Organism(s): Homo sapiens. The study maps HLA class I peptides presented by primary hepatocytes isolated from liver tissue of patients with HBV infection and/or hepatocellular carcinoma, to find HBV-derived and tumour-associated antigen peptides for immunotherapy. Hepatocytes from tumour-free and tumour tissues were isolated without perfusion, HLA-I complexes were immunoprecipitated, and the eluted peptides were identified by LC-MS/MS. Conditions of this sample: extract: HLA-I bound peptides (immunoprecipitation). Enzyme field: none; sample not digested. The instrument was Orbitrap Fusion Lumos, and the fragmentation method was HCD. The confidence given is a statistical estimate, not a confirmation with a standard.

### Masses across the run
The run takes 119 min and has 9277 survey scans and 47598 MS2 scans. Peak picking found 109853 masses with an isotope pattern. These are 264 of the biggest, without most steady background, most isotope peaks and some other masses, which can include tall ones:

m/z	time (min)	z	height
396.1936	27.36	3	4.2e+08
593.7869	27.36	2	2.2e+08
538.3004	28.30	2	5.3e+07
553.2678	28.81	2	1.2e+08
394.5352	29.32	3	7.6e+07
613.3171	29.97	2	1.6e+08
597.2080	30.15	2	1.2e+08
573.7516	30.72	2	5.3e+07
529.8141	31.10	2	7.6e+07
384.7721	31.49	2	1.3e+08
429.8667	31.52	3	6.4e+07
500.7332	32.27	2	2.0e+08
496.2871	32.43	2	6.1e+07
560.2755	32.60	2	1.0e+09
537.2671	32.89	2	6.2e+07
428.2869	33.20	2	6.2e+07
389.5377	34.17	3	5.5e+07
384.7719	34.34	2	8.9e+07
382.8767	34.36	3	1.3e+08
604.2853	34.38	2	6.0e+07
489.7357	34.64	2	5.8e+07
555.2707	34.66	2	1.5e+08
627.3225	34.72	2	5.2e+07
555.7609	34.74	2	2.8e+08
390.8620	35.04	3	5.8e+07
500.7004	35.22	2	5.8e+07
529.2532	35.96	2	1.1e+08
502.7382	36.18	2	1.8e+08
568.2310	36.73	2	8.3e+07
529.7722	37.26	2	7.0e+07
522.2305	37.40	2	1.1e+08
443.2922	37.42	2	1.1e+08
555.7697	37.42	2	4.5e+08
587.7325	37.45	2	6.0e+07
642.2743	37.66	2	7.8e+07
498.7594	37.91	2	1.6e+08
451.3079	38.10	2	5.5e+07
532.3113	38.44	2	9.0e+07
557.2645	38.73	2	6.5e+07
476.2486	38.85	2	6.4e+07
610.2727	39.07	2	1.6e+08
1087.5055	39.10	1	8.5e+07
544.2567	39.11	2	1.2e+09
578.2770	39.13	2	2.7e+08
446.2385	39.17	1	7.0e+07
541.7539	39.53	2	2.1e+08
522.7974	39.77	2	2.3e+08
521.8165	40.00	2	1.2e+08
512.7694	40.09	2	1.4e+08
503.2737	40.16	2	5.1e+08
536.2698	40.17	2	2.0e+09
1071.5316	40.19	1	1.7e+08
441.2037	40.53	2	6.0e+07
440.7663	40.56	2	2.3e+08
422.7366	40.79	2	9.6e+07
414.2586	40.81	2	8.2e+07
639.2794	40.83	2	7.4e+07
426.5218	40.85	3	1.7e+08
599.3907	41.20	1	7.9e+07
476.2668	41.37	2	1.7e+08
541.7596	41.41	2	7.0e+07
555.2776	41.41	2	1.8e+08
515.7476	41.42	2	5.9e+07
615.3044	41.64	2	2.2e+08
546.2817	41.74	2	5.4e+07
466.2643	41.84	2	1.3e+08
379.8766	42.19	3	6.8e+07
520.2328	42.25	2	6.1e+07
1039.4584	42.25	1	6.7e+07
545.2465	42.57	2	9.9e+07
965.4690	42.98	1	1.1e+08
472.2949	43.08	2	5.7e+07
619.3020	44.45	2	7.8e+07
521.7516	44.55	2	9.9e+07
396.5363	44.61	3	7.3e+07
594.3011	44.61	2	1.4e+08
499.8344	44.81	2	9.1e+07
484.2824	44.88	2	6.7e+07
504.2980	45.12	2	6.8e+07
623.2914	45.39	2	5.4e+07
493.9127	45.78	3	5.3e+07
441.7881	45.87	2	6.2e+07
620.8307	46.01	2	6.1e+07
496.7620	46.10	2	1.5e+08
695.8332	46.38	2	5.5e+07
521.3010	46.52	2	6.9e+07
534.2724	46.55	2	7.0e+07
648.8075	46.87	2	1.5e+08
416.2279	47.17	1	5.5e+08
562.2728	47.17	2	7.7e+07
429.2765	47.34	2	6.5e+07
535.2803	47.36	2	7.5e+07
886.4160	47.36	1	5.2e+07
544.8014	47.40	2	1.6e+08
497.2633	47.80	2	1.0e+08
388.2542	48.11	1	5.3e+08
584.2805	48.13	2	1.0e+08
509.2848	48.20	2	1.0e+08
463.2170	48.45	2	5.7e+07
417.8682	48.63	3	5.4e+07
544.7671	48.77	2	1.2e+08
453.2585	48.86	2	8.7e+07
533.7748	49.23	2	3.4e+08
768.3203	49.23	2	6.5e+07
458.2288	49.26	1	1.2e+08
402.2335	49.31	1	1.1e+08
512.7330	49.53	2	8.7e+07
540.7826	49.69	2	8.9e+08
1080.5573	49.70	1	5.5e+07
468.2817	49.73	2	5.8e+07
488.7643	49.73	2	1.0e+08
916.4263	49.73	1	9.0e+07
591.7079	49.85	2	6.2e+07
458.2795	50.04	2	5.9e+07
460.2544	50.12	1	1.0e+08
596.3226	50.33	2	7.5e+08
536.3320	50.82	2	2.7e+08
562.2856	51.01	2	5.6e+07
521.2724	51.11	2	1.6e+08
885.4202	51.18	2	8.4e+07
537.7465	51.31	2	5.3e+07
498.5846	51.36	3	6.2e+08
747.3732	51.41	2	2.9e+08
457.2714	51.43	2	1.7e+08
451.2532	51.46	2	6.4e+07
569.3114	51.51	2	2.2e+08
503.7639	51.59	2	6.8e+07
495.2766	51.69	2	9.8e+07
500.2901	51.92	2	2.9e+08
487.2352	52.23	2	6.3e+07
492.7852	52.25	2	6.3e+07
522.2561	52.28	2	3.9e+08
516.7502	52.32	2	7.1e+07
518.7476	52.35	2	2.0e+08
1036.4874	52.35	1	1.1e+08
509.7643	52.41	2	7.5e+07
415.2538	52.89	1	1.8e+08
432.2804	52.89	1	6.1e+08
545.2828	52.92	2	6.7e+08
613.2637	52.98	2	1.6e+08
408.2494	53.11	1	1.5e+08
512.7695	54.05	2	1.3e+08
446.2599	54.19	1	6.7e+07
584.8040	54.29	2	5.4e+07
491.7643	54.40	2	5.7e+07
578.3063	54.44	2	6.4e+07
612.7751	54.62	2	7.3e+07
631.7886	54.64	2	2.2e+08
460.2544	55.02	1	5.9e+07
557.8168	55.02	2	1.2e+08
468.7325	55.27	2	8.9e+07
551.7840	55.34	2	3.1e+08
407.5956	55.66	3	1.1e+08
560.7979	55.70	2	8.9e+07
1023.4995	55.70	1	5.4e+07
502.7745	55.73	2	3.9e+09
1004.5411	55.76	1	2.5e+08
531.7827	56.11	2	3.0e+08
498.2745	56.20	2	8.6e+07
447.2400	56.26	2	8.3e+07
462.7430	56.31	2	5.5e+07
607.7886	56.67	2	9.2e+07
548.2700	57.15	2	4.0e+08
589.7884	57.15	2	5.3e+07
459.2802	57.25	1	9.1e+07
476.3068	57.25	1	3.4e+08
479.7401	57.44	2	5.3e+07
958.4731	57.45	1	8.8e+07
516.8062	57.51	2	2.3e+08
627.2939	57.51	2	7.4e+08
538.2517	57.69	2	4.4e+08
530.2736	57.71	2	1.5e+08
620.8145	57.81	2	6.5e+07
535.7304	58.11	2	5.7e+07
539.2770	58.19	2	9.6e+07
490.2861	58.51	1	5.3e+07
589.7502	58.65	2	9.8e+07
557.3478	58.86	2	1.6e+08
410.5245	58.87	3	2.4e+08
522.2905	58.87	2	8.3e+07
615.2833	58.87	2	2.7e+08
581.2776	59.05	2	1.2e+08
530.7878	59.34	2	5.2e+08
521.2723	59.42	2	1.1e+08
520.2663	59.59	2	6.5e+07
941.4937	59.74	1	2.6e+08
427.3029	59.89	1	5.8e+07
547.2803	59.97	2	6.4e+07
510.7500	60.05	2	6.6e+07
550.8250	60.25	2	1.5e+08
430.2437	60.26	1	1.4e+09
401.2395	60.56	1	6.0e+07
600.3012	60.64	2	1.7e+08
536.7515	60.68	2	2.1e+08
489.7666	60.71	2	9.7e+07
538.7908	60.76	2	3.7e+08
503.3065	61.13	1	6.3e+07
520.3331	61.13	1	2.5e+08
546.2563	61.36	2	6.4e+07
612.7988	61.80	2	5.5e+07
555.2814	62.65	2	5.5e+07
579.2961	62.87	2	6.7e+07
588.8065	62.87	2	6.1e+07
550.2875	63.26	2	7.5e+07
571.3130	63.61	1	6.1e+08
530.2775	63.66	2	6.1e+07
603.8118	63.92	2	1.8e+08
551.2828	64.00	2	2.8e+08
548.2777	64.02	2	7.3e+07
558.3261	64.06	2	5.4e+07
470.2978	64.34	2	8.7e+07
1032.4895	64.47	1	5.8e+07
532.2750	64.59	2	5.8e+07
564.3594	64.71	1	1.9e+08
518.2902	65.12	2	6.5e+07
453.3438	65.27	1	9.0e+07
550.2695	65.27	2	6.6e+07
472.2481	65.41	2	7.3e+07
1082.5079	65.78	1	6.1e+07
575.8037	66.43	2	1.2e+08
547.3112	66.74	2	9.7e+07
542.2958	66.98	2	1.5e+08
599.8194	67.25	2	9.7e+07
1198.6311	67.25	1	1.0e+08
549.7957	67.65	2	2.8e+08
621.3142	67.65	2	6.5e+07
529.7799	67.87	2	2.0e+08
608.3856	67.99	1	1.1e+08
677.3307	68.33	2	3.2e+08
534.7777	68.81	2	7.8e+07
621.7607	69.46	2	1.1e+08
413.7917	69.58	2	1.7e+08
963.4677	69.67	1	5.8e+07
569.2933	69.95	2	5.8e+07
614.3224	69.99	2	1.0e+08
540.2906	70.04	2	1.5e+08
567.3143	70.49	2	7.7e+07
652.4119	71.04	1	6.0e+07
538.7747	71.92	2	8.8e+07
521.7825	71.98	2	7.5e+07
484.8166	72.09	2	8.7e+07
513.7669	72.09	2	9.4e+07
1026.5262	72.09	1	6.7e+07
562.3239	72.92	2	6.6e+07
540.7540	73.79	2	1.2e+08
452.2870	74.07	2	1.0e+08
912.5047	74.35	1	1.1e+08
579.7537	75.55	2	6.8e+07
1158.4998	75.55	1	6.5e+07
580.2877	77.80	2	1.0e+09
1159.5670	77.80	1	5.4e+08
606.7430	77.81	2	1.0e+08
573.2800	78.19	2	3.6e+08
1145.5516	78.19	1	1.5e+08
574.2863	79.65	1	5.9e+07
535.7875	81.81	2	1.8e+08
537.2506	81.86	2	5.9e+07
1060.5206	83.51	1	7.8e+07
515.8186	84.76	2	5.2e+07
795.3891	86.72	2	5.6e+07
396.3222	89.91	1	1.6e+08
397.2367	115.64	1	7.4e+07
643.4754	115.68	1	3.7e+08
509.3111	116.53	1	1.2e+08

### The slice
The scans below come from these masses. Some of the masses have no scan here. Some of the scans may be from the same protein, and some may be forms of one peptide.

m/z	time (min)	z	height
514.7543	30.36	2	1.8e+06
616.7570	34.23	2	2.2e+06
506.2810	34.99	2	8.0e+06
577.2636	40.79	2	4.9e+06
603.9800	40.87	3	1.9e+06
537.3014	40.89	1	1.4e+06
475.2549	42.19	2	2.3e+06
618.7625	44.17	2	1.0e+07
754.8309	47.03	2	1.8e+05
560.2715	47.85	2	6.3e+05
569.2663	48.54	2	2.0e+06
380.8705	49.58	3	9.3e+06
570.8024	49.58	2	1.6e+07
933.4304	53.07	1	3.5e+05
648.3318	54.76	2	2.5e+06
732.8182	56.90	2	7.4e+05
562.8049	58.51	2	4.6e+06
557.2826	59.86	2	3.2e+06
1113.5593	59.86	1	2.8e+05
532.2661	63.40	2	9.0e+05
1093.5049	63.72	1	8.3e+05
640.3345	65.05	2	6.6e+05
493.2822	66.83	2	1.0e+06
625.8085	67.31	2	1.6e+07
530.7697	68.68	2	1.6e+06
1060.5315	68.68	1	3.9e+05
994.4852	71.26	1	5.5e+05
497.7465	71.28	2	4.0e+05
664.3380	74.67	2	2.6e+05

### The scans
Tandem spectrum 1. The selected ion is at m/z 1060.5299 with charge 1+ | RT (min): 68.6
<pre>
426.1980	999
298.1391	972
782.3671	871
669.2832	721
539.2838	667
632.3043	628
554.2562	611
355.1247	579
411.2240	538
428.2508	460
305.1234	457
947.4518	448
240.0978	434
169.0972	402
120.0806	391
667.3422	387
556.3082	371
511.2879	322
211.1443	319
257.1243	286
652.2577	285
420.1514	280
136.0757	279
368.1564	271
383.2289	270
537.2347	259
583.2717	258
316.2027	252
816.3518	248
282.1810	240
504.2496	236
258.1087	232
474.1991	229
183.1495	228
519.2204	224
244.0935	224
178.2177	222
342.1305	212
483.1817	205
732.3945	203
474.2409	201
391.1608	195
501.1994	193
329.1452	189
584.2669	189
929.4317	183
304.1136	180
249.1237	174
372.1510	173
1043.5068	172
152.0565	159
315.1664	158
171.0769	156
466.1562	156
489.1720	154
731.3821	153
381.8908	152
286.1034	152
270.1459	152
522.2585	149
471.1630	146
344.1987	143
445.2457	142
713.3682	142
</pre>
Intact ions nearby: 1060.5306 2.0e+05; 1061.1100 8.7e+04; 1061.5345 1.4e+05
Best hit: LPAEQQDFL (confidence 0.99)
From: Stabilin-2 (STAB2, Q8WWQ8)
Fragment matches:
m/z 120.0806: immonium F
m/z 183.1495: a2
m/z 211.1443: b2
m/z 282.1810: b3
m/z 298.1391: int PAE
m/z 329.1452: int AEQ
m/z 372.1510: int QQD
m/z 383.2289: a4
m/z 391.1608: int QDF
m/z 411.2240: b4
m/z 426.1980: int PAEQ
m/z 504.2496: y4-H2O
m/z 511.2879: a5
m/z 519.2204: int QQDF
m/z 522.2585: y4
m/z 539.2838: b5
m/z 554.2562: int PAEQQ
m/z 632.3043: y5-H2O
m/z 667.3422: b6
m/z 669.2832: int PAEQQD
m/z 782.3671: b7
m/z 929.4317: b8
m/z 947.4518: y8
m/z 1043.5068: precursor-NH3

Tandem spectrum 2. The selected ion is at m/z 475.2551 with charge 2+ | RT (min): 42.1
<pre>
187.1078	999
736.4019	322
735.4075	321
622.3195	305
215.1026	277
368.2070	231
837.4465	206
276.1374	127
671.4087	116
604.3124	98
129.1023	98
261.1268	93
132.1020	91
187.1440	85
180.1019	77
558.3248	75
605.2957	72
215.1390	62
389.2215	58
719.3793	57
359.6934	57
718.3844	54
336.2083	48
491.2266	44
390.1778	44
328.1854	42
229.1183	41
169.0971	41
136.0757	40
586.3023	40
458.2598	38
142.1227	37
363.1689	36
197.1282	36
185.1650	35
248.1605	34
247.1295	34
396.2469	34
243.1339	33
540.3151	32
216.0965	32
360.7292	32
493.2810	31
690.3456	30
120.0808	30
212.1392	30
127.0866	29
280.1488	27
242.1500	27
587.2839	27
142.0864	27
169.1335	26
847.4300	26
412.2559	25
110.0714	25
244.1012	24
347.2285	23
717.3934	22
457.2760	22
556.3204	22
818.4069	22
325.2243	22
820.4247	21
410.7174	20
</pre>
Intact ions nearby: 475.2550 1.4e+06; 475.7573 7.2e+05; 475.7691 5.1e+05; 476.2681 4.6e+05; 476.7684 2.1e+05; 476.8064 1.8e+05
Best hit: DVIM[+15.9949]KSQL (confidence 0.98)
From: Protein phosphatase 1 regulatory inhibitor subunit 16B (PPP1R16B, Q96T49)
Fragment matches:
m/z 132.1020: y1
m/z 187.1078: a2
m/z 215.1026: b2
m/z 216.0965: int SQ
m/z 242.1500: y2-H2O
m/z 243.1339: y2-NH3
m/z 261.1268: int IM[+15.9949]
m/z 276.1374: int M[+15.9949]K
m/z 328.1854: b3
m/z 336.2083: y6-CH4SO^2
m/z 359.6934: y6-NH3^2
m/z 363.1689: int M[+15.9949]KS
m/z 368.2070: y6^2
m/z 389.2215: int IM[+15.9949]K
m/z 457.2760: y4-H2O
m/z 458.2598: y4-NH3
m/z 491.2266: int M[+15.9949]KSQ
m/z 558.3248: y5-CH4SO
m/z 604.3124: y5-H2O
m/z 605.2957: y5-NH3
m/z 622.3195: y5
m/z 671.4087: y6-CH4SO
m/z 690.3456: b6
m/z 717.3934: y6-H2O
m/z 718.3844: y6-NH3
m/z 735.4075: y6
m/z 818.4069: b7

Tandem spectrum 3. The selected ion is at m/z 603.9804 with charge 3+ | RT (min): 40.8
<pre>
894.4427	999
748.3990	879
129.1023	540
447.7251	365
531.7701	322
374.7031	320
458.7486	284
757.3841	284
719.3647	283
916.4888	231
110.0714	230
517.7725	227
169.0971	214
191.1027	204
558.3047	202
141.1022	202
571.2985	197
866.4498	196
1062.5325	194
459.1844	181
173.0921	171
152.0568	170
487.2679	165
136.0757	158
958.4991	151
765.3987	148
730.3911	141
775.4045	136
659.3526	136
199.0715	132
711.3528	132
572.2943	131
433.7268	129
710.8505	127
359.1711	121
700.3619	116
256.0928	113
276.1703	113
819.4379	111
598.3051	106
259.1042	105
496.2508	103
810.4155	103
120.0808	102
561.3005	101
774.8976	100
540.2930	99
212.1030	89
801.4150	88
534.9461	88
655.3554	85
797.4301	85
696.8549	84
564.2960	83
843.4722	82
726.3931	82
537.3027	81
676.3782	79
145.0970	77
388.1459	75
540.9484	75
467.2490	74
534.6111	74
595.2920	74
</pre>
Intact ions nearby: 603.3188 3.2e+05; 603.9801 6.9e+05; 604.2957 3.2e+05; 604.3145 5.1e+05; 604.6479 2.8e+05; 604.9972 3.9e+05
Best hit: [+42.0106]-SSGNAKIGHPAPNFKATA (confidence 0.99)
From: Peroxiredoxin-1 (PRDX1, Q06830)
Fragment matches:
m/z 110.0714: immonium H
m/z 120.0808: immonium F
m/z 141.1022: int PA-CO
m/z 169.0971: int PA
m/z 173.0921: y2-H2O
m/z 191.1027: y2
m/z 199.0715: b2-H2O
m/z 212.1030: int PN
m/z 256.0928: b3-H2O
m/z 259.1042: int SGN
m/z 276.1703: int FK
m/z 359.1711: int PNF
m/z 374.7031: y7^2
m/z 388.1459: b4
m/z 447.7251: b9^2
m/z 458.7486: y9^2
m/z 459.1844: b5
m/z 487.2679: int PNFK
m/z 496.2508: b10^2
m/z 531.7701: b11^2
m/z 537.3027: y5
m/z 558.3047: int PNFKA
m/z 598.3051: precursor-NH3^3
m/z 655.3554: int PAPNFK
m/z 659.3526: int PNFKAT
m/z 676.3782: y13^2
m/z 700.3619: b7
m/z 710.8505: b14^2
m/z 711.3528: b14^2+i
m/z 730.3911: y7-H2O
m/z 748.3990: y7
m/z 757.3841: b8
m/z 774.8976: b15^2
m/z 775.4045: b15^2+i
m/z 797.4301: y16^2
m/z 810.4155: b16^2
m/z 819.4379: y8
m/z 866.4498: a9
m/z 894.4427: b9
m/z 916.4888: y9
m/z 1062.5325: b11

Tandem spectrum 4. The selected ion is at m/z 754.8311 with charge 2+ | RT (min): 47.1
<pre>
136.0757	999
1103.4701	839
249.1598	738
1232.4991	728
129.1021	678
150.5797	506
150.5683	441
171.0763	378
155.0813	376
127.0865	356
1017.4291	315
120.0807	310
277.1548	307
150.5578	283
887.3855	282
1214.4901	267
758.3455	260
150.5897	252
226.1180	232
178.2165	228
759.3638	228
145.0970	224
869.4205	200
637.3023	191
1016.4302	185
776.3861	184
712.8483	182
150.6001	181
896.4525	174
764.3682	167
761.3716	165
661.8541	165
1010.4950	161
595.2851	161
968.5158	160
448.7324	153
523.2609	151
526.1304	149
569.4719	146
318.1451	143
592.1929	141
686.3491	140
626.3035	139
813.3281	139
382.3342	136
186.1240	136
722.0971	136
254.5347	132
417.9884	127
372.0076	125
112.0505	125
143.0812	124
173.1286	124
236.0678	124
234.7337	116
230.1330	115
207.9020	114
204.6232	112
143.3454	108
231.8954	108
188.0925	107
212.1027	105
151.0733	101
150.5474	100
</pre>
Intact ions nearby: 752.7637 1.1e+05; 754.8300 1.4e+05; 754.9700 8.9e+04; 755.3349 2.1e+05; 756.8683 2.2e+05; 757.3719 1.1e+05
Best hit: YLESEEYQERY (confidence 0.99)
From: Small ribosomal subunit protein mS40 (MRPS18B, Q9Y676)
Fragment matches:
m/z 136.0757: immonium Y
m/z 249.1598: a2
m/z 277.1548: b2
m/z 595.2851: y4
m/z 758.3455: y5
m/z 887.3855: y6
m/z 1016.4302: y7
m/z 1103.4701: y8
m/z 1214.4901: y9-H2O
m/z 1232.4991: y9

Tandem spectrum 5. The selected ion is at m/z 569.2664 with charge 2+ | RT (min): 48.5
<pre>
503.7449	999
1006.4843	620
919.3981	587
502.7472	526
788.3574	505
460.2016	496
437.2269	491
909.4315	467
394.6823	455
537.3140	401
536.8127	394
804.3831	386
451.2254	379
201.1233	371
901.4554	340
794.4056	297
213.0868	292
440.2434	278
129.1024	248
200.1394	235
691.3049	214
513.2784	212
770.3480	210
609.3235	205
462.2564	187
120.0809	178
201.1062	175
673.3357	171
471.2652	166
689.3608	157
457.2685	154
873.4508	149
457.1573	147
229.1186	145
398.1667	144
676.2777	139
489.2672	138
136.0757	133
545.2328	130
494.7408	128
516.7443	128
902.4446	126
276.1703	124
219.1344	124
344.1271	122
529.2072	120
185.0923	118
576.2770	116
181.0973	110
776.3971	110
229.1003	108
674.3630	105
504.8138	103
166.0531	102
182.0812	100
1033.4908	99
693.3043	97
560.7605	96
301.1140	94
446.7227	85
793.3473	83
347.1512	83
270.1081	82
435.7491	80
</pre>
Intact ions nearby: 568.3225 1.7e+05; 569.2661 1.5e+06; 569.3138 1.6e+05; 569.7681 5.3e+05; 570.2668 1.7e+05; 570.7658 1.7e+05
Best hit: MPDGQFKDIS (confidence 0.99)
From: Peroxiredoxin-1 (PRDX1, Q06830)
Fragment matches:
m/z 120.0809: immonium F
m/z 185.0923: int PD-CO
m/z 201.1062: a2
m/z 201.1233: y2-H2O
m/z 213.0868: int PD
m/z 219.1344: y2
m/z 229.1003: b2
m/z 229.1186: int DI
m/z 270.1081: int PDG
m/z 276.1703: int FK
m/z 301.1140: int DGQ
m/z 344.1271: b3
m/z 398.1667: int PDGQ
m/z 460.2016: b8^2
m/z 462.2564: y4
m/z 494.7408: y9-H2O^2
m/z 503.7449: y9^2
m/z 516.7443: b9^2
m/z 529.2072: b5
m/z 545.2328: int PDGQF
m/z 609.3235: y5
m/z 676.2777: b6
m/z 776.3971: y7-H2O
m/z 794.4056: y7
m/z 909.4315: y8
m/z 919.3981: b8
m/z 1006.4843: y9

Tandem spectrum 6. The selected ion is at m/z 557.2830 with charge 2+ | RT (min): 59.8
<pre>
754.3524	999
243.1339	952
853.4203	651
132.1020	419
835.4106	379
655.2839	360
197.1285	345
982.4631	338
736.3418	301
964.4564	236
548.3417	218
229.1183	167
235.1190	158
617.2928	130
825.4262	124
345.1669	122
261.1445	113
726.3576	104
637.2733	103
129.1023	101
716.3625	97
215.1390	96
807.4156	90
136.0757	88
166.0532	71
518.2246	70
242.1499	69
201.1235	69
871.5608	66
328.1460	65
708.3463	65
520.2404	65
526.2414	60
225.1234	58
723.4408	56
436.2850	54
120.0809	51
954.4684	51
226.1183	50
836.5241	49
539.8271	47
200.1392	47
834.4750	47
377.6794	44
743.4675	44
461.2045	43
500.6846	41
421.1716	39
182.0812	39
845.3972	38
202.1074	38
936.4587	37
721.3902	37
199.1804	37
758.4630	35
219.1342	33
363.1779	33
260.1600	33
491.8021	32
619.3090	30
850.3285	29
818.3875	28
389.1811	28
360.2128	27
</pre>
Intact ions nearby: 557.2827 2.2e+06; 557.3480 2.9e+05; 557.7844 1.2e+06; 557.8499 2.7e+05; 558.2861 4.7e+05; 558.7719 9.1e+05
Best hit: HPQYEVVEI (confidence 0.99)
From: Transportin-3 (TNPO3, Q9Y5L0)
Fragment matches:
m/z 132.1020: y1
m/z 136.0757: immonium Y
m/z 201.1235: int EV-CO
m/z 226.1183: int PQ
m/z 229.1183: int EV
m/z 235.1190: b2
m/z 243.1339: y2-H2O
m/z 261.1445: y2
m/z 328.1460: b5^2
m/z 345.1669: b3-H2O
m/z 360.2128: y3
m/z 363.1779: b3
m/z 377.6794: b6^2
m/z 389.1811: int PQY
m/z 421.1716: int QYE
m/z 518.2246: int PQYE
m/z 520.2404: int QYEV
m/z 526.2414: b4
m/z 617.2928: int PQYEV
m/z 637.2733: b5-H2O
m/z 655.2839: b5
m/z 716.3625: int PQYEVV
m/z 726.3576: a6
m/z 736.3418: b6-H2O
m/z 754.3524: b6
m/z 825.4262: a7
m/z 835.4106: b7-H2O
m/z 853.4203: b7
m/z 954.4684: a8
m/z 964.4564: b8-H2O
m/z 982.4631: b8

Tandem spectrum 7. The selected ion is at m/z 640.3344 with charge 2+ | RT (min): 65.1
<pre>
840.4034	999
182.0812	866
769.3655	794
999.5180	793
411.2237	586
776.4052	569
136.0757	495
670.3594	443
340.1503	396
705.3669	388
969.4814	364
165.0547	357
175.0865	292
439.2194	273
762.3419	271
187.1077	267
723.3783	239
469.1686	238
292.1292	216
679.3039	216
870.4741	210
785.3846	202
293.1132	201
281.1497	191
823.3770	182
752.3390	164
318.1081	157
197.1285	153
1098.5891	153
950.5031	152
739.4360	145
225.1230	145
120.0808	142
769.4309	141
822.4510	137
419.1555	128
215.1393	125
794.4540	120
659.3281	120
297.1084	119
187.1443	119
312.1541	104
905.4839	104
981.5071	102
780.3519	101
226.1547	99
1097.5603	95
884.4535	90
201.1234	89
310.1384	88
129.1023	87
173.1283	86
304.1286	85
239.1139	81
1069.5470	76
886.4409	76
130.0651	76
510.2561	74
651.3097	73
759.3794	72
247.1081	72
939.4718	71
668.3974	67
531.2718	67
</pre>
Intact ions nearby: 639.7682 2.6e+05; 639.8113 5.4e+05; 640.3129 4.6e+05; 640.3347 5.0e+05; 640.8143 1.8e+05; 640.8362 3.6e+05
Best hit: LTDPKLAMEVY (confidence 0.99)
From: Flavin-containing monooxygenase 3 (FMO3, P31513)
Fragment matches:
m/z 136.0757: immonium Y
m/z 182.0812: y1
m/z 187.1443: a2
m/z 197.1285: b2-H2O
m/z 215.1393: b2
m/z 281.1497: y2
m/z 312.1541: b3-H2O
m/z 668.3974: b6
m/z 670.3594: int PKLAME
m/z 739.4360: b7
m/z 870.4741: b8
m/z 950.5031: y8
m/z 981.5071: b9-H2O
m/z 999.5180: b9
m/z 1098.5891: b10

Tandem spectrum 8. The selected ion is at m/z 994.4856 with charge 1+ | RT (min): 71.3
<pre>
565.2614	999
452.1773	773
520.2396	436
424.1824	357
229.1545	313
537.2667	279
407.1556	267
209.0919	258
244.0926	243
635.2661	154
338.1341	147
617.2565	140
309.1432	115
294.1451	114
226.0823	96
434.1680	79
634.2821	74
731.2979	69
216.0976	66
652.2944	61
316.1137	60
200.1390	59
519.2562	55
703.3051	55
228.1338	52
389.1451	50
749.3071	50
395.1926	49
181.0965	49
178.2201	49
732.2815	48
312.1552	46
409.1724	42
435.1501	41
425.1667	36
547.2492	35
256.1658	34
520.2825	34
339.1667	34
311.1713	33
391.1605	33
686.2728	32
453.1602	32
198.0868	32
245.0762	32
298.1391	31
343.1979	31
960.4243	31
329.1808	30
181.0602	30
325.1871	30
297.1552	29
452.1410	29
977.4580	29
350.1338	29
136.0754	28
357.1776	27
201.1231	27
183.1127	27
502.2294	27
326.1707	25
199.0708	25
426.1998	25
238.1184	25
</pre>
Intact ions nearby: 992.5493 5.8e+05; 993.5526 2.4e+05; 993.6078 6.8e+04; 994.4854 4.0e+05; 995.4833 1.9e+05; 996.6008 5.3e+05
Best hit: [-17.0265]-QPENISNPL (confidence 0.99)
From: Stabilin-2 (STAB2, Q8WWQ8)
Fragment matches:
m/z 181.0965: a2
m/z 183.1127: int IS-H2O
m/z 200.1390: int NI-CO
m/z 201.1231: int IS
m/z 209.0919: b2
m/z 216.0976: int EN-CO
m/z 226.0823: int EN-H2O
m/z 228.1338: int NI
m/z 229.1545: y2
m/z 244.0926: int EN
m/z 325.1871: y3-H2O
m/z 338.1341: b3
m/z 339.1667: int ENI-H2O
m/z 343.1979: y3
m/z 357.1776: int ENI
m/z 424.1824: a4
m/z 434.1680: b4-H2O
m/z 435.1501: b4-NH3
m/z 452.1773: b4
m/z 537.2667: a5
m/z 547.2492: b5-H2O
m/z 565.2614: b5
m/z 634.2821: b6-H2O
m/z 635.2661: b6-NH3
m/z 652.2944: b6
m/z 749.3071: b7-NH3
m/z 977.4580: precursor-NH3

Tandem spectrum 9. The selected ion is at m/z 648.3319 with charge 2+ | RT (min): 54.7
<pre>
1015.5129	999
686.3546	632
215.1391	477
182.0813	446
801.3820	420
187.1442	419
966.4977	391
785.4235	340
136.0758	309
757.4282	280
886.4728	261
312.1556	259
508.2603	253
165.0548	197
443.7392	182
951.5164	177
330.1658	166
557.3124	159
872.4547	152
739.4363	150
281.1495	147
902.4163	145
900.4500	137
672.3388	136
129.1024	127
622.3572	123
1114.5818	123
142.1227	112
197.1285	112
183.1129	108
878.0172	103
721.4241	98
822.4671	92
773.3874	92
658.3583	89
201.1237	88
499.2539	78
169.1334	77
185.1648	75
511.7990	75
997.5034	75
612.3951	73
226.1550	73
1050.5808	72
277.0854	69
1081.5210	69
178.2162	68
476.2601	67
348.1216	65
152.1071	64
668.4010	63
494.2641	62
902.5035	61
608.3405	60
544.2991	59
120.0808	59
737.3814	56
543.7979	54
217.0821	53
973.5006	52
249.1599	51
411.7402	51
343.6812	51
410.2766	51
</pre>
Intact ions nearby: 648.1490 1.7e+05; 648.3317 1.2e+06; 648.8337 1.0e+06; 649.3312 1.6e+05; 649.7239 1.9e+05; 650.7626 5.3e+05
Against scan 7, this peptide measures about 16.00 Da heavier. Recurring here: scan 7's b2, b6, b7, y1 and y2. Shifted by that mass: that scan's b8 to 886.4728, b9 to 1015.5129, b10 to 1114.5818, y8 to 966.4977.
Best hit: LTDPKLAM[+15.9949]EVY (confidence 0.99)
From: Flavin-containing monooxygenase 3 (FMO3, P31513)
Fragment matches:
m/z 136.0758: immonium Y
m/z 182.0813: y1
m/z 187.1442: a2
m/z 197.1285: b2-H2O
m/z 215.1391: b2
m/z 217.0821: int TD
m/z 226.1550: int PK
m/z 277.0854: int M[+15.9949]E
m/z 281.1495: y2
m/z 312.1556: b3-H2O
m/z 330.1658: b3
m/z 348.1216: int AM[+15.9949]E
m/z 410.2766: int PKLA
m/z 443.7392: b8^2
m/z 499.2539: b9-H2O^2
m/z 508.2603: b9^2
m/z 557.3124: int PKLAM[+15.9949]
m/z 668.4010: b6
m/z 686.3546: int PKLAM[+15.9949]E
m/z 721.4241: b7-H2O
m/z 739.4363: b7
m/z 822.4671: b8-CH4SO
m/z 886.4728: b8
m/z 902.5035: y8-CH4SO
m/z 951.5164: b9-CH4SO
m/z 966.4977: y8
m/z 997.5034: b9-H2O
m/z 1015.5129: b9
m/z 1050.5808: b10-CH4SO
m/z 1081.5210: y9
m/z 1114.5818: b10

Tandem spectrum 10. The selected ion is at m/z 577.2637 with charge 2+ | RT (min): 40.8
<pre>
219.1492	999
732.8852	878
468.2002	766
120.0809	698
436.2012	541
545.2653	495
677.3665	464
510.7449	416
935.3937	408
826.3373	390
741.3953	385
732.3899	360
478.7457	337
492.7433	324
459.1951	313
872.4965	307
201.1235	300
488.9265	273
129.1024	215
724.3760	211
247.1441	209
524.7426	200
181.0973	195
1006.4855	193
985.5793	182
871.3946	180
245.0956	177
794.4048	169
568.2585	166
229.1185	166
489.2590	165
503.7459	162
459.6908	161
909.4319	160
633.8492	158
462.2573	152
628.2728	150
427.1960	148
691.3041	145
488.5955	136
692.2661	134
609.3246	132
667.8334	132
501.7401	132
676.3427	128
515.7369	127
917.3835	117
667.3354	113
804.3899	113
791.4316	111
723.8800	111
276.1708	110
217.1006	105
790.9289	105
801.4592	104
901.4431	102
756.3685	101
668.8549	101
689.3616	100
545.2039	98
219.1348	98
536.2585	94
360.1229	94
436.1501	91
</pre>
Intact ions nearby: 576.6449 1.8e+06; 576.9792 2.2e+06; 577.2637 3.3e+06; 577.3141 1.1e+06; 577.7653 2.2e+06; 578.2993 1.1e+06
Against scan 5, this peptide measures about 15.99 Da heavier. Recurring here: that scan's y2, y4, y5, y7, y8, y9 and y9^2. Shifted by that mass: that scan's b2 to 245.0956, b3 to 360.1229, b5 to 545.2039, b6 to 692.2661, b8 to 935.3937.
Best hit: M[+15.9949]PDGQFKDIS (confidence 0.99)
From: Peroxiredoxin-1 (PRDX1, Q06830)
Fragment matches:
m/z 120.0809: immonium F
m/z 181.0973: b2-CH4SO
m/z 201.1235: y2-H2O
m/z 217.1006: a2
m/z 219.1348: y2
m/z 245.0956: b2
m/z 360.1229: b3
m/z 459.1951: b8-H2O^2
m/z 459.6908: b8-NH3^2
m/z 462.2573: y4
m/z 468.2002: b8^2
m/z 503.7459: y9^2
m/z 515.7369: b9-H2O^2
m/z 524.7426: b9^2
m/z 545.2039: b5
m/z 545.2653: precursor-CH4SO^2
m/z 568.2585: precursor-H2O^2
m/z 609.3246: y5
m/z 628.2728: b6-CH4SO
m/z 692.2661: b6
m/z 756.3685: b7-CH4SO
m/z 794.4048: y7
m/z 871.3946: b8-CH4SO
m/z 909.4319: y8
m/z 917.3835: b8-H2O
m/z 935.3937: b8
m/z 1006.4855: y9

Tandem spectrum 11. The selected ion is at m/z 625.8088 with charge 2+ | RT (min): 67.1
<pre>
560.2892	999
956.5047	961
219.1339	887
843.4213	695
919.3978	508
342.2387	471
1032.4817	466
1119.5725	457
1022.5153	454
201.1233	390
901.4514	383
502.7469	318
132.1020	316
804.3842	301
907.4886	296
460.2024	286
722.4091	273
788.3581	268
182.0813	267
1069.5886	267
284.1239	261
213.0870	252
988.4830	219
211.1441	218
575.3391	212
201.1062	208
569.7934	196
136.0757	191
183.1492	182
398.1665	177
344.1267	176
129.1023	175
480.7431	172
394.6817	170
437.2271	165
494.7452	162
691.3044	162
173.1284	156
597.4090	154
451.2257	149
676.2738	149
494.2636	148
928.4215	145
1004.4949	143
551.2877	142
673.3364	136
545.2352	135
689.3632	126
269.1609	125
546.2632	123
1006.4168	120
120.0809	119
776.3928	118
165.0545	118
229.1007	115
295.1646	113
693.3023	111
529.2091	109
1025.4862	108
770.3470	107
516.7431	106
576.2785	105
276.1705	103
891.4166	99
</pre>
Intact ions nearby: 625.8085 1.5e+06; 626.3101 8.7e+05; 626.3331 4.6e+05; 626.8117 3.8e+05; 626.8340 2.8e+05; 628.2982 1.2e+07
Against scan 5, the neutral mass is about 113.08 Da heavier. The peaks in common include that scan's b2, b3, b5, b6, b8, b8^2 and b9^2. Moved by the same mass: scan 5's y4 to 575.3391 (y5 here), y5 to 722.4091 (y6 here), y7 to 907.4886 (y8 here), y8 to 1022.5153 (y9 here), y9 to 1119.5725 (y10 here).
Best hit: MPDGQFKDISL (confidence 0.99)
From: Peroxiredoxin-1 (PRDX1, Q06830)
Fragment matches:
m/z 120.0809: immonium F
m/z 132.1020: y1
m/z 201.1062: a2
m/z 201.1233: y2-H2O
m/z 213.0870: int PD
m/z 219.1339: y2
m/z 229.1007: b2
m/z 276.1705: int FK
m/z 344.1267: b3
m/z 398.1665: int PDGQ
m/z 460.2024: b8^2
m/z 516.7431: b9^2
m/z 529.2091: b5
m/z 545.2352: int PDGQF
m/z 551.2877: y10-H2O^2
m/z 560.2892: y10^2
m/z 575.3391: y5
m/z 676.2738: b6
m/z 722.4091: y6
m/z 907.4886: y8
m/z 919.3978: b8
m/z 1022.5153: y9
m/z 1032.4817: b9
m/z 1119.5725: y10

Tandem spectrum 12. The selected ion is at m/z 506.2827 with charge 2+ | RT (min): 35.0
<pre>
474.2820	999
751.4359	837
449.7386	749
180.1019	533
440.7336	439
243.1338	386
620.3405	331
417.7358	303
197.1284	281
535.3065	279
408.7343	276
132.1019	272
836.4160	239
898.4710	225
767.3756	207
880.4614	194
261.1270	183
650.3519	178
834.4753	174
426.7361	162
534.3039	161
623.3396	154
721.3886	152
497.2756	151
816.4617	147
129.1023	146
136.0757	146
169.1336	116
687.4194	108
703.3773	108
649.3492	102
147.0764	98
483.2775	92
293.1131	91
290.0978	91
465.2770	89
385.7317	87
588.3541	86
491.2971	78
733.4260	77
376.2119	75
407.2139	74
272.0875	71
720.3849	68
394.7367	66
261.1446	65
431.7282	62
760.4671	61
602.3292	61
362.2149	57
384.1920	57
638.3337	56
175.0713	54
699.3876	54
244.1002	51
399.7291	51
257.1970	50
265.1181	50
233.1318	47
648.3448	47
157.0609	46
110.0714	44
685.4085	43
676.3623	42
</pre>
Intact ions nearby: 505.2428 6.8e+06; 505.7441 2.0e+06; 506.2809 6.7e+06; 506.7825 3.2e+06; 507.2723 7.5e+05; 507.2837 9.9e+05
Best hit: LM[+15.9949]KKAYEL (confidence 0.85); alternatively IM[+15.9949]KKAYEL (confidence 0.15)
Leucine and isoleucine cannot be told apart here.
From: Myocyte-specific enhancer factor 2A (MEF2A, Q02078) (or a close relative)
Fragment matches for the first candidate:
m/z 132.1019: y1
m/z 136.0757: immonium Y
m/z 197.1284: b2-CH4SO
m/z 233.1318: a2
m/z 243.1338: y2-H2O
m/z 261.1270: b2
m/z 261.1446: y2
m/z 376.2119: b6^2
m/z 431.7282: b7-H2O^2
m/z 440.7336: b7^2
m/z 449.7386: y7^2
m/z 474.2820: precursor-CH4SO^2
m/z 491.2971: int KKAY
m/z 497.2756: precursor-H2O^2
m/z 588.3541: b5
m/z 623.3396: y5
m/z 687.4194: b6-CH4SO
m/z 733.4260: y6-H2O
m/z 751.4359: y6
m/z 816.4617: b7-CH4SO
m/z 834.4753: y7-CH4SO
m/z 880.4614: b7
m/z 898.4710: y7

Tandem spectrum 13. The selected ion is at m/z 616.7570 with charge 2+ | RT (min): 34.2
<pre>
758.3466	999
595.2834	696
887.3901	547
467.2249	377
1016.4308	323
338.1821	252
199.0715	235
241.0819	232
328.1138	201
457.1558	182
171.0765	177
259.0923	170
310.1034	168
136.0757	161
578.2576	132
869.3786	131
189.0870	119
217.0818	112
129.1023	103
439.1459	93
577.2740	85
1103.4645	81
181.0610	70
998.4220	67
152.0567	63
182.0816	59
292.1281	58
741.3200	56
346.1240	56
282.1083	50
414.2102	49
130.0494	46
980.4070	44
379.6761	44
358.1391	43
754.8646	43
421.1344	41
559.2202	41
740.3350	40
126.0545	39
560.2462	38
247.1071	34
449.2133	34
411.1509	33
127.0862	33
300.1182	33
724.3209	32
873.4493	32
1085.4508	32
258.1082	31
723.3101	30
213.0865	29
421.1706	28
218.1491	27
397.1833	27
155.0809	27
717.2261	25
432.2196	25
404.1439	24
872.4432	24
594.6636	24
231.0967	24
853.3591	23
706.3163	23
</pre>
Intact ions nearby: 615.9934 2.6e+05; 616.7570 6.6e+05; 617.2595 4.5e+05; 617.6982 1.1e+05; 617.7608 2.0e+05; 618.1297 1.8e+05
Against scan 4, this peptide measures about 276.15 Da lighter. The peaks in common include that scan's y4, y5, y6, y7 and y8.
Best hit: ESEEYQERY (confidence 0.99)
From: Small ribosomal subunit protein mS40 (MRPS18B, Q9Y676)
Fragment matches:
m/z 136.0757: immonium Y
m/z 182.0816: y1
m/z 189.0870: a2
m/z 199.0715: b2-H2O
m/z 217.0818: b2
m/z 231.0967: int EE-CO
m/z 241.0819: int EE-H2O
m/z 258.1082: int QE
m/z 259.0923: int EE
m/z 292.1281: int YQ
m/z 328.1138: b3-H2O
m/z 338.1821: y2
m/z 346.1240: b3
m/z 379.6761: y5^2
m/z 414.2102: int QER
m/z 421.1706: int EYQ
m/z 449.2133: y3-H2O
m/z 457.1558: b4-H2O
m/z 467.2249: y3
m/z 577.2740: y4-H2O
m/z 578.2576: y4-NH3
m/z 595.2834: y4
m/z 740.3350: y5-H2O
m/z 741.3200: y5-NH3
m/z 758.3466: y5
m/z 869.3786: y6-H2O
m/z 887.3901: y6
m/z 998.4220: y7-H2O
m/z 1016.4308: y7
m/z 1085.4508: y8-H2O
m/z 1103.4645: y8

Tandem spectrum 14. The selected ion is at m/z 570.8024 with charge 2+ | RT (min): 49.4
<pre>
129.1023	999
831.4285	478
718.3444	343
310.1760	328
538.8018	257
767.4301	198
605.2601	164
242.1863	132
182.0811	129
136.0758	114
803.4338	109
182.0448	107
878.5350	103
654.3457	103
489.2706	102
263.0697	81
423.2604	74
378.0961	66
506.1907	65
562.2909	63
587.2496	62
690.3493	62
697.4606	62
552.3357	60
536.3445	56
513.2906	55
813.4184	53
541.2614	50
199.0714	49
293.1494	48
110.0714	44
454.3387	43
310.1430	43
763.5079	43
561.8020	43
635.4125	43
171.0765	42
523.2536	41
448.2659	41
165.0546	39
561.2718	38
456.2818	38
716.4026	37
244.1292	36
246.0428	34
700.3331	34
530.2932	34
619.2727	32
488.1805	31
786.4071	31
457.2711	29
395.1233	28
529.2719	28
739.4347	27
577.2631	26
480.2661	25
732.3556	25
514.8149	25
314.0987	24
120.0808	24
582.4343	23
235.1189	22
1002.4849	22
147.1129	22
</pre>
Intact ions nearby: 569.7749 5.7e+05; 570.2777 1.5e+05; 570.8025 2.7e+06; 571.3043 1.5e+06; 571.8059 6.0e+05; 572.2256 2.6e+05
Best hit: DM[+15.9949]DKVLLKY (confidence 0.99)
From: Myocyte-specific enhancer factor 2A (MEF2A, Q02078) (or a close relative)
Fragment matches:
m/z 136.0758: immonium Y
m/z 182.0811: y1
m/z 199.0714: b2-CH4SO
m/z 242.1863: int LK
m/z 244.1292: int DK
m/z 263.0697: b2
m/z 293.1494: y2-NH3
m/z 310.1760: y2
m/z 314.0987: b3-CH4SO
m/z 378.0961: b3
m/z 423.2604: y3
m/z 454.3387: int KVLL
m/z 456.2818: int DKVL
m/z 480.2661: b8^2
m/z 488.1805: b4-H2O
m/z 506.1907: b4
m/z 513.2906: y8^2
m/z 536.3445: y4
m/z 538.8018: precursor-CH4SO^2
m/z 541.2614: b5-CH4SO
m/z 561.8020: precursor-H2O^2
m/z 562.2909: precursor-NH3^2
m/z 577.2631: a5
m/z 587.2496: b5-H2O
m/z 605.2601: b5
m/z 635.4125: y5
m/z 654.3457: b6-CH4SO
m/z 690.3493: a6
m/z 700.3331: b6-H2O
m/z 718.3444: b6
m/z 763.5079: y6
m/z 767.4301: b7-CH4SO
m/z 803.4338: a7
m/z 813.4184: b7-H2O
m/z 831.4285: b7
m/z 878.5350: y7

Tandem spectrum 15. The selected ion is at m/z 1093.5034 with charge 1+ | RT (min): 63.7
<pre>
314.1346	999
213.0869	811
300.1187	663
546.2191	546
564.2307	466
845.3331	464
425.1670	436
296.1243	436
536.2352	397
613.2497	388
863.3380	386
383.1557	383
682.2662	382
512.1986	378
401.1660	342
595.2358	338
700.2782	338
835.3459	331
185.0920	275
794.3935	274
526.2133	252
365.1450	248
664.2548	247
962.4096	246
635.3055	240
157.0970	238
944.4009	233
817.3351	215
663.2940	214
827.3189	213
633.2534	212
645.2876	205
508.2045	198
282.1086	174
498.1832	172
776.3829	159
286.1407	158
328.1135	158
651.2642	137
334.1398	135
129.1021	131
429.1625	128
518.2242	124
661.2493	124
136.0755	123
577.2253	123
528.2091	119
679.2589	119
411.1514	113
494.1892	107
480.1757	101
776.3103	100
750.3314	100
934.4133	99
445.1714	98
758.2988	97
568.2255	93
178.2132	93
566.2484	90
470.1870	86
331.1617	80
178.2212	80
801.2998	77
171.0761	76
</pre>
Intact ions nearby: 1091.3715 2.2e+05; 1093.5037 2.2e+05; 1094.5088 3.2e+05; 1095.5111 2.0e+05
Best hit: SPDPDTSYVL (confidence 0.99)
From: Myocyte-specific enhancer factor 2A (MEF2A, Q02078)
Fragment matches:
m/z 136.0755: immonium Y
m/z 157.0970: a2
m/z 185.0920: b2
m/z 296.1243: int PDT-H2O
m/z 300.1187: b3
m/z 314.1346: int PDT
m/z 328.1135: int DPD
m/z 401.1660: int PDTS
m/z 425.1670: int PDPD
m/z 429.1625: int DPDT
m/z 494.1892: b5-H2O
m/z 512.1986: b5
m/z 526.2133: int PDPDT
m/z 564.2307: int PDTSY
m/z 595.2358: b6-H2O
m/z 613.2497: b6
m/z 663.2940: int PDTSYV
m/z 682.2662: b7-H2O
m/z 700.2782: b7
m/z 776.3829: y7-H2O
m/z 794.3935: y7
m/z 835.3459: a8
m/z 845.3331: b8-H2O
m/z 863.3380: b8
m/z 934.4133: a9
m/z 944.4009: b9-H2O
m/z 962.4096: b9

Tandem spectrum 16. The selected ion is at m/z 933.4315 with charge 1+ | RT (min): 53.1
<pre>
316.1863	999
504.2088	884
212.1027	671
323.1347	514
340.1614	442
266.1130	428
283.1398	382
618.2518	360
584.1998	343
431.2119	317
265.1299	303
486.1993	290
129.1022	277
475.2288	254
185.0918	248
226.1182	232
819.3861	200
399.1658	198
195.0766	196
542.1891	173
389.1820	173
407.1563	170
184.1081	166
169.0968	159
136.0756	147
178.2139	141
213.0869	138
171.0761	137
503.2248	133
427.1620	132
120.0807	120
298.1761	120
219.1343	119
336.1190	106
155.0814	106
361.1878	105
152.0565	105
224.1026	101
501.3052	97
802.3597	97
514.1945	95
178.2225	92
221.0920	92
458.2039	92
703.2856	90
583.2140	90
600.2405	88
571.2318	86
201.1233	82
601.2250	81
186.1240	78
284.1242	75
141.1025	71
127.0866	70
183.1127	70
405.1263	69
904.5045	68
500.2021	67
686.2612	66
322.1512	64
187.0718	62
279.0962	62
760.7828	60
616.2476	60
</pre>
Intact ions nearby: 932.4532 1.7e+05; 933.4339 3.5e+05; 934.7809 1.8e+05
Best hit: NPAGYDPSL (confidence 0.99)
From: Protein Wiz (WIZ, O95785)
Fragment matches:
m/z 136.0756: immonium Y
m/z 141.1025: int PA-CO
m/z 169.0968: int PA
m/z 184.1081: a2
m/z 185.0918: int PS
m/z 201.1233: y2-H2O
m/z 212.1027: b2
m/z 213.0869: int DP
m/z 219.1343: y2
m/z 221.0920: int GY
m/z 226.1182: int PAG
m/z 279.0962: int YD
m/z 283.1398: b3
m/z 298.1761: y3-H2O
m/z 316.1863: y3
m/z 322.1512: b4-H2O
m/z 323.1347: b4-NH3
m/z 336.1190: int GYD
m/z 340.1614: b4
m/z 389.1820: int PAGY
m/z 407.1563: int AGYD
m/z 431.2119: y4
m/z 475.2288: a5
m/z 486.1993: b5-NH3
m/z 503.2248: b5
m/z 504.2088: int PAGYD
m/z 600.2405: b6-H2O
m/z 601.2250: b6-NH3
m/z 618.2518: b6
m/z 819.3861: y8

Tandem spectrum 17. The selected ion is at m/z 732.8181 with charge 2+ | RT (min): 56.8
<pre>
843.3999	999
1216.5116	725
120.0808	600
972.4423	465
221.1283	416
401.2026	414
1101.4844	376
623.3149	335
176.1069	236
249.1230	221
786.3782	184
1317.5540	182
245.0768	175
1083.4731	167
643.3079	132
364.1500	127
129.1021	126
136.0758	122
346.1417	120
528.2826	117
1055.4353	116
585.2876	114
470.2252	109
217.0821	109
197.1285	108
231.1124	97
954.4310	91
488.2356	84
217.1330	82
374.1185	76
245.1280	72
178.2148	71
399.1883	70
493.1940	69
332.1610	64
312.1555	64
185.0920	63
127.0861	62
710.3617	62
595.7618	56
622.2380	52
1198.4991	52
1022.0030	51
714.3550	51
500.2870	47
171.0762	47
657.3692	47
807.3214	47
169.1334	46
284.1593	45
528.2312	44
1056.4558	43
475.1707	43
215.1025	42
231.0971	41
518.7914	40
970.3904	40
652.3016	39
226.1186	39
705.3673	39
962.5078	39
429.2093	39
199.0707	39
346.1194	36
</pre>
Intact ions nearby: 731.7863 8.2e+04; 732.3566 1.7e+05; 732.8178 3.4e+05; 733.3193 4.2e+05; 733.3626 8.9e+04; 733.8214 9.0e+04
Best hit: FTDEEGYGRYLD (confidence 0.99)
From: Splicing factor 3A subunit 3 (SF3A3, Q12874)
Fragment matches:
m/z 120.0808: immonium F
m/z 136.0758: immonium Y
m/z 199.0707: int TD-H2O
m/z 217.0821: int TD
m/z 221.1283: a2
m/z 231.1124: b2-H2O
m/z 245.0768: int DE
m/z 249.1230: b2
m/z 346.1417: b3-H2O
m/z 364.1500: b3
m/z 374.1185: int DEE
m/z 475.1707: int TDEE
m/z 493.1940: b4
m/z 622.2380: b5
m/z 623.3149: y5
m/z 786.3782: y6
m/z 843.3999: y7
m/z 954.4310: y8-H2O
m/z 972.4423: y8
m/z 1055.4353: b9
m/z 1083.4731: y9-H2O
m/z 1101.4844: y9
m/z 1198.4991: y10-H2O
m/z 1216.5116: y10
m/z 1317.5540: y11

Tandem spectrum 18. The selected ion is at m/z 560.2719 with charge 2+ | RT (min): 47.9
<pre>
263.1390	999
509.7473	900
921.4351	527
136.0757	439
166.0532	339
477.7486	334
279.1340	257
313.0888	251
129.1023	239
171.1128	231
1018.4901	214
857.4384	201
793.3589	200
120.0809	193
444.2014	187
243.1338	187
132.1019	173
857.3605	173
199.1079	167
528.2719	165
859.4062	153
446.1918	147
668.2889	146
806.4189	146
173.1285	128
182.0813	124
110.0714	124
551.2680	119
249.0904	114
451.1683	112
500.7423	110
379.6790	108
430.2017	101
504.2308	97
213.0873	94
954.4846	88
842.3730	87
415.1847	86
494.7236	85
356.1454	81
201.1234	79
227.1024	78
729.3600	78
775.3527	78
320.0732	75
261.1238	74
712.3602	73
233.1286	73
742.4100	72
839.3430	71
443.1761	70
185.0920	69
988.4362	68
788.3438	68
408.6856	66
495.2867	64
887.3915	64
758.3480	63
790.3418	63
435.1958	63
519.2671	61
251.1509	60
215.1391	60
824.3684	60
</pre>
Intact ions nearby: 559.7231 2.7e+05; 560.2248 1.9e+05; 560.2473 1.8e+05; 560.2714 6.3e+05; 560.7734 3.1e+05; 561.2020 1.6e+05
Best hit: TPDERIM[+15.9949]EL (confidence 0.99)
From: PR domain zinc finger protein 15 (PRDM15, P57071)
Fragment matches:
m/z 132.1019: y1
m/z 171.1128: a2
m/z 199.1079: b2
m/z 243.1338: y2-H2O
m/z 415.1847: a4
m/z 430.2017: b7^2
m/z 443.1761: b4
m/z 477.7486: y8-CH4SO^2
m/z 494.7236: b8^2
m/z 500.7423: y8-H2O^2
m/z 509.7473: y8^2
m/z 528.2719: precursor-CH4SO^2
m/z 551.2680: precursor-H2O^2
m/z 712.3602: b6
m/z 742.4100: y6-CH4SO
m/z 758.3480: int PDERIM[+15.9949]
m/z 806.4189: y6
m/z 842.3730: b7-NH3
m/z 857.4384: y7-CH4SO
m/z 859.4062: b7
m/z 921.4351: y7
m/z 954.4846: y8-CH4SO
m/z 988.4362: b8
m/z 1018.4901: y8

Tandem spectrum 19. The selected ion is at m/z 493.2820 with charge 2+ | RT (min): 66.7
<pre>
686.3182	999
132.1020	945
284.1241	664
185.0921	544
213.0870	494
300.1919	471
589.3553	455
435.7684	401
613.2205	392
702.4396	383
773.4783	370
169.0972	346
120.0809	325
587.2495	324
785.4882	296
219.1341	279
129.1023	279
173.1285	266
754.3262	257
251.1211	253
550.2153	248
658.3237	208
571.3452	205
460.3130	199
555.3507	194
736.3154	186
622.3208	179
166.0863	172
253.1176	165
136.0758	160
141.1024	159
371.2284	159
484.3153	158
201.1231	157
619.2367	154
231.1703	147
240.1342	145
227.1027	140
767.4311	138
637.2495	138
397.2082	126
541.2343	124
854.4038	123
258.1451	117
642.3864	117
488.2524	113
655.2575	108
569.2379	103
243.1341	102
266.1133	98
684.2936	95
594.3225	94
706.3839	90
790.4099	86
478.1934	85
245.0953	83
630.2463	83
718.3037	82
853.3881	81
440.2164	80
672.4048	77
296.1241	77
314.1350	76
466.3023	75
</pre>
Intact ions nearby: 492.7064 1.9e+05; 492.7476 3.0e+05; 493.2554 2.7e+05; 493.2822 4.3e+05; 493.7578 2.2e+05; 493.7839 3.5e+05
Best hit: DPALEKLSL (confidence 0.99)
From: Growth arrest and DNA damage-inducible protein GADD45 gamma (GADD45G, O95257)
Fragment matches:
m/z 132.1020: y1
m/z 185.0921: a2
m/z 201.1231: y2-H2O
m/z 213.0870: b2
m/z 219.1341: y2
m/z 266.1133: b3-H2O
m/z 284.1241: b3
m/z 371.2284: int LEK
m/z 397.2082: b4
m/z 435.7684: y8^2
m/z 460.3130: y4
m/z 484.3153: int LEKL
m/z 571.3452: y5-H2O
m/z 589.3553: y5
m/z 702.4396: y6
m/z 767.4311: b7
m/z 773.4783: y7

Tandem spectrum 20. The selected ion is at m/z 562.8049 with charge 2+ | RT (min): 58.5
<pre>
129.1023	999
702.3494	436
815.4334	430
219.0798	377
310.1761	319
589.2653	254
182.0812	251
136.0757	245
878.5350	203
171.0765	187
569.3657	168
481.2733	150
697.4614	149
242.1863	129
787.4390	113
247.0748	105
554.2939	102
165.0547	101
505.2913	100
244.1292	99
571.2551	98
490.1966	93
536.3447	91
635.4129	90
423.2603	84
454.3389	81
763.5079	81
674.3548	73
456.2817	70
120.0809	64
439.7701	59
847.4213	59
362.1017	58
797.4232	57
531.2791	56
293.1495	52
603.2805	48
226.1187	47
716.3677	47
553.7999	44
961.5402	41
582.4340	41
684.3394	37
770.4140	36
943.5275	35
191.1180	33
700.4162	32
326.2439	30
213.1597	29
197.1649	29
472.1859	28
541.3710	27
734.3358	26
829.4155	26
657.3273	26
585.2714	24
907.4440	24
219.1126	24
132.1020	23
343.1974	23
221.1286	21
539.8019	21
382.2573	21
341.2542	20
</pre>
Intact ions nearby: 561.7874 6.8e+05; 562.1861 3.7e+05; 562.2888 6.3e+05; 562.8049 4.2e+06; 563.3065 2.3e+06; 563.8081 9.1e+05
Against scan 14, the neutral mass is about 16.00 Da lighter. Recurring here: that scan's y1, y2, y3, y4, y5, y6 and y7. Moved by the same mass: that scan's b2 to 247.0748, b3 to 362.1017, b4 to 490.1966, b5 to 589.2653, b6 to 702.3494.
Best hit: DMDKVLLKY (confidence 0.99)
From: Myocyte-specific enhancer factor 2A (MEF2A, Q02078) (or a close relative)
Fragment matches:
m/z 136.0757: immonium Y
m/z 182.0812: y1
m/z 213.1597: int VL
m/z 219.0798: a2
m/z 242.1863: int LK
m/z 244.1292: int DK
m/z 247.0748: b2
m/z 293.1495: y2-NH3
m/z 310.1761: y2
m/z 326.2439: int VLL
m/z 341.2542: int KVL
m/z 343.1974: int DKV
m/z 362.1017: b3
m/z 382.2573: y6^2
m/z 423.2603: y3
m/z 439.7701: y7^2
m/z 454.3389: int KVLL
m/z 456.2817: int DKVL
m/z 472.1859: b4-H2O
m/z 490.1966: b4
m/z 505.2913: y8^2
m/z 536.3447: y4
m/z 553.7999: precursor-H2O^2
m/z 554.2939: precursor-NH3^2
m/z 571.2551: b5-H2O
m/z 589.2653: b5
m/z 635.4129: y5
m/z 674.3548: a6
m/z 684.3394: b6-H2O
m/z 702.3494: b6
m/z 763.5079: y6
m/z 787.4390: a7
m/z 797.4232: b7-H2O
m/z 815.4334: b7
m/z 878.5350: y7
m/z 943.5275: b8

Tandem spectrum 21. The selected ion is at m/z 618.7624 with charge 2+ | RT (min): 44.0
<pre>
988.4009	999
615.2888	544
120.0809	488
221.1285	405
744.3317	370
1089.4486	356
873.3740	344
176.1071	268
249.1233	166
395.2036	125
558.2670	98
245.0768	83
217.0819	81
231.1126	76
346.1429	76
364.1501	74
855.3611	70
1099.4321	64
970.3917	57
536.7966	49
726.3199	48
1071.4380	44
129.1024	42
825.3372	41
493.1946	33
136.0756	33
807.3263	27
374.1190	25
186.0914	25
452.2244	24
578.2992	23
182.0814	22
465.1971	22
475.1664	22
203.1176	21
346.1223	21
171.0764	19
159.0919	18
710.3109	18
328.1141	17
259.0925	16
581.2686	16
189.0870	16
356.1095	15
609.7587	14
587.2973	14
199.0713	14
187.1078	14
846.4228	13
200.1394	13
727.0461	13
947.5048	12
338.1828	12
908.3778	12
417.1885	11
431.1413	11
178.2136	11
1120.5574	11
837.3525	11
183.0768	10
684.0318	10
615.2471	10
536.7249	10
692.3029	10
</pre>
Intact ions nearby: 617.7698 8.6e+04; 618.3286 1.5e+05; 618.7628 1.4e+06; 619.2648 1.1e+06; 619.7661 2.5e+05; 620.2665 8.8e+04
Compared with scan 17, the neutral mass is about 228.11 Da lighter. The peaks in common include that scan's b2, b3 and b4. Shifted by that mass: that scan's y5 to 395.2036 (y3 here), y6 to 558.2670 (y4 here), y7 to 615.2888 (y5 here), y8 to 744.3317 (y6 here), y9 to 873.3740 (y7 here).
Best hit: FTDEEGYGRY (confidence 0.99)
From: Splicing factor 3A subunit 3 (SF3A3, Q12874)
Fragment matches:
m/z 120.0809: immonium F
m/z 136.0756: immonium Y
m/z 182.0814: y1
m/z 189.0870: int TD-CO
m/z 199.0713: int TD-H2O
m/z 217.0819: int TD
m/z 221.1285: a2
m/z 231.1126: b2-H2O
m/z 245.0768: int DE
m/z 249.1233: b2
m/z 259.0925: int EE
m/z 328.1141: int TDE-H2O
m/z 338.1828: y2
m/z 346.1223: int TDE
m/z 346.1429: b3-H2O
m/z 356.1095: int DEE-H2O
m/z 364.1501: b3
m/z 374.1190: int DEE
m/z 395.2036: y3
m/z 431.1413: int DEEG
m/z 465.1971: a4
m/z 475.1664: int TDEE
m/z 493.1946: b4
m/z 558.2670: y4
m/z 609.7587: precursor-H2O^2
m/z 615.2888: y5
m/z 726.3199: y6-H2O
m/z 744.3317: y6
m/z 855.3611: y7-H2O
m/z 873.3740: y7
m/z 970.3917: y8-H2O
m/z 988.4009: y8
m/z 1071.4380: y9-H2O
m/z 1089.4486: y9

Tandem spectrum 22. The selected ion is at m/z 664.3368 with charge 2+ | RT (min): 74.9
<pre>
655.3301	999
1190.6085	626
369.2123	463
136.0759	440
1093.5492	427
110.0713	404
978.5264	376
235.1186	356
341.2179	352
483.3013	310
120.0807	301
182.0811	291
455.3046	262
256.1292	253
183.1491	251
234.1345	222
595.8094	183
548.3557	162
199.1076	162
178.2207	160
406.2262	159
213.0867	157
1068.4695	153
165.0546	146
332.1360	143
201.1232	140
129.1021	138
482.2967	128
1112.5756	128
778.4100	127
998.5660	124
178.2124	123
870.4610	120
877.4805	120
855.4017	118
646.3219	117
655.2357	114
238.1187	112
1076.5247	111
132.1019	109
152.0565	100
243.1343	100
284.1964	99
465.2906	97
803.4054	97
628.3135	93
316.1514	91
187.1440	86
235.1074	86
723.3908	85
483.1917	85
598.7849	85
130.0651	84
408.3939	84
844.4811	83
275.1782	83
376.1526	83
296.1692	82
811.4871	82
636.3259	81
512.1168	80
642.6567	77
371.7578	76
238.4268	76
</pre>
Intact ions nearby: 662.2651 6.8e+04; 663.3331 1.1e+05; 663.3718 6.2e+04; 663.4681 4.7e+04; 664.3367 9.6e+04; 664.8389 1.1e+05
Best hit: HPDTVDDLFRL (confidence 0.99)
From: Transportin-3 (TNPO3, Q9Y5L0)
Fragment matches:
m/z 110.0713: immonium H
m/z 120.0807: immonium F
m/z 132.1019: y1
m/z 235.1186: b2
m/z 316.1514: int DTV
m/z 332.1360: b3-H2O
m/z 548.3557: y4
m/z 595.8094: y10^2
m/z 598.7849: b10^2
m/z 655.3301: precursor-H2O^2
m/z 778.4100: y6
m/z 877.4805: y7
m/z 978.5264: y8
m/z 1076.5247: y9-NH3
m/z 1093.5492: y9
m/z 1190.6085: y10

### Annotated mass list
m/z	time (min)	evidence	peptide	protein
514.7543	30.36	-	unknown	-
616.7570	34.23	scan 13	ESEEYQERY	MRPS18B
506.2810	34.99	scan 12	LM[+15.9949]KKAYEL	MEF2A (or a close relative)
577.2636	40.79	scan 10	M[+15.9949]PDGQFKDIS	PRDX1
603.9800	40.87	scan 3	[+42.0106]-SSGNAKIGHPAPNFKATA	PRDX1
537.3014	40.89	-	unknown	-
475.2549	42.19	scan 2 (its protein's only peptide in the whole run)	DVIM[+15.9949]KSQL	PPP1R16B (rests on one peptide)
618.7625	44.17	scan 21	FTDEEGYGRY	SF3A3
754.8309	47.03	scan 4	YLESEEYQERY	MRPS18B
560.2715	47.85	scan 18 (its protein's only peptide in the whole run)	TPDERIM[+15.9949]EL	PRDM15 (rests on one peptide)
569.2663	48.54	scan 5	MPDGQFKDIS	PRDX1
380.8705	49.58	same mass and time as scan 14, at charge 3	DM[+15.9949]DKVLLKY	MEF2A (or a close relative)
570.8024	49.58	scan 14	DM[+15.9949]DKVLLKY	MEF2A (or a close relative)
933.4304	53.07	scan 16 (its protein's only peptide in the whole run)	NPAGYDPSL	WIZ (rests on one peptide)
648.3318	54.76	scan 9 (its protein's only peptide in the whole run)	LTDPKLAM[+15.9949]EVY	FMO3 (rests on one peptide)
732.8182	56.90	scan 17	FTDEEGYGRYLD	SF3A3
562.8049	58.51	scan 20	DMDKVLLKY	MEF2A (or a close relative)
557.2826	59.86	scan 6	HPQYEVVEI	TNPO3
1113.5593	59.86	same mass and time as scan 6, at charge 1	HPQYEVVEI	TNPO3
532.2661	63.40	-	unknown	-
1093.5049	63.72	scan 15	SPDPDTSYVL	MEF2A
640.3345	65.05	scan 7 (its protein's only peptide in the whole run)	LTDPKLAMEVY	FMO3 (rests on one peptide)
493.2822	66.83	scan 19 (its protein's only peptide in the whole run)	DPALEKLSL	GADD45G (rests on one peptide)
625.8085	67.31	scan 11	MPDGQFKDISL	PRDX1
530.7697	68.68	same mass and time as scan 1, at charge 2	LPAEQQDFL	STAB2
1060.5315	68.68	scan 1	LPAEQQDFL	STAB2
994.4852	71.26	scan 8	[-17.0265]-QPENISNPL	STAB2
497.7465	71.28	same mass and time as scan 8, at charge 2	[-17.0265]-QPENISNPL	STAB2
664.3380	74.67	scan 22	HPDTVDDLFRL	TNPO3

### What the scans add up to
- Scans 1 and 8: 2 peptides of Stabilin-2 (STAB2, Q8WWQ8). These scans cover residues 1790-1798 and 2510-2518 of its 2551 residues.
- Scans 3, 5, 10 and 11: 3 peptides of Peroxiredoxin-1 (PRDX1, Q06830). These scans cover residues 2-19 and 21-31 of its 199 residues.
- Scans 4 and 13: 2 peptides of Small ribosomal subunit protein mS40 (MRPS18B, Q9Y676). These scans cover residues 58-68 of its 258 residues.
- Scans 6 and 22: 2 peptides of Transportin-3 (TNPO3, Q9Y5L0). These scans cover residues 333-341 and 745-755 of its 923 residues.
- Scans 12, 14, 15 and 20: 3 peptides of Myocyte-specific enhancer factor 2A (MEF2A, Q02078). These scans cover residues 28-35, 61-69 and 98-107 of its 507 residues. 2 of the peptides could also come from a close relative.
- Scans 17 and 21: 2 peptides of Splicing factor 3A subunit 3 (SF3A3, Q12874). These scans cover residues 130-141 of its 501 residues.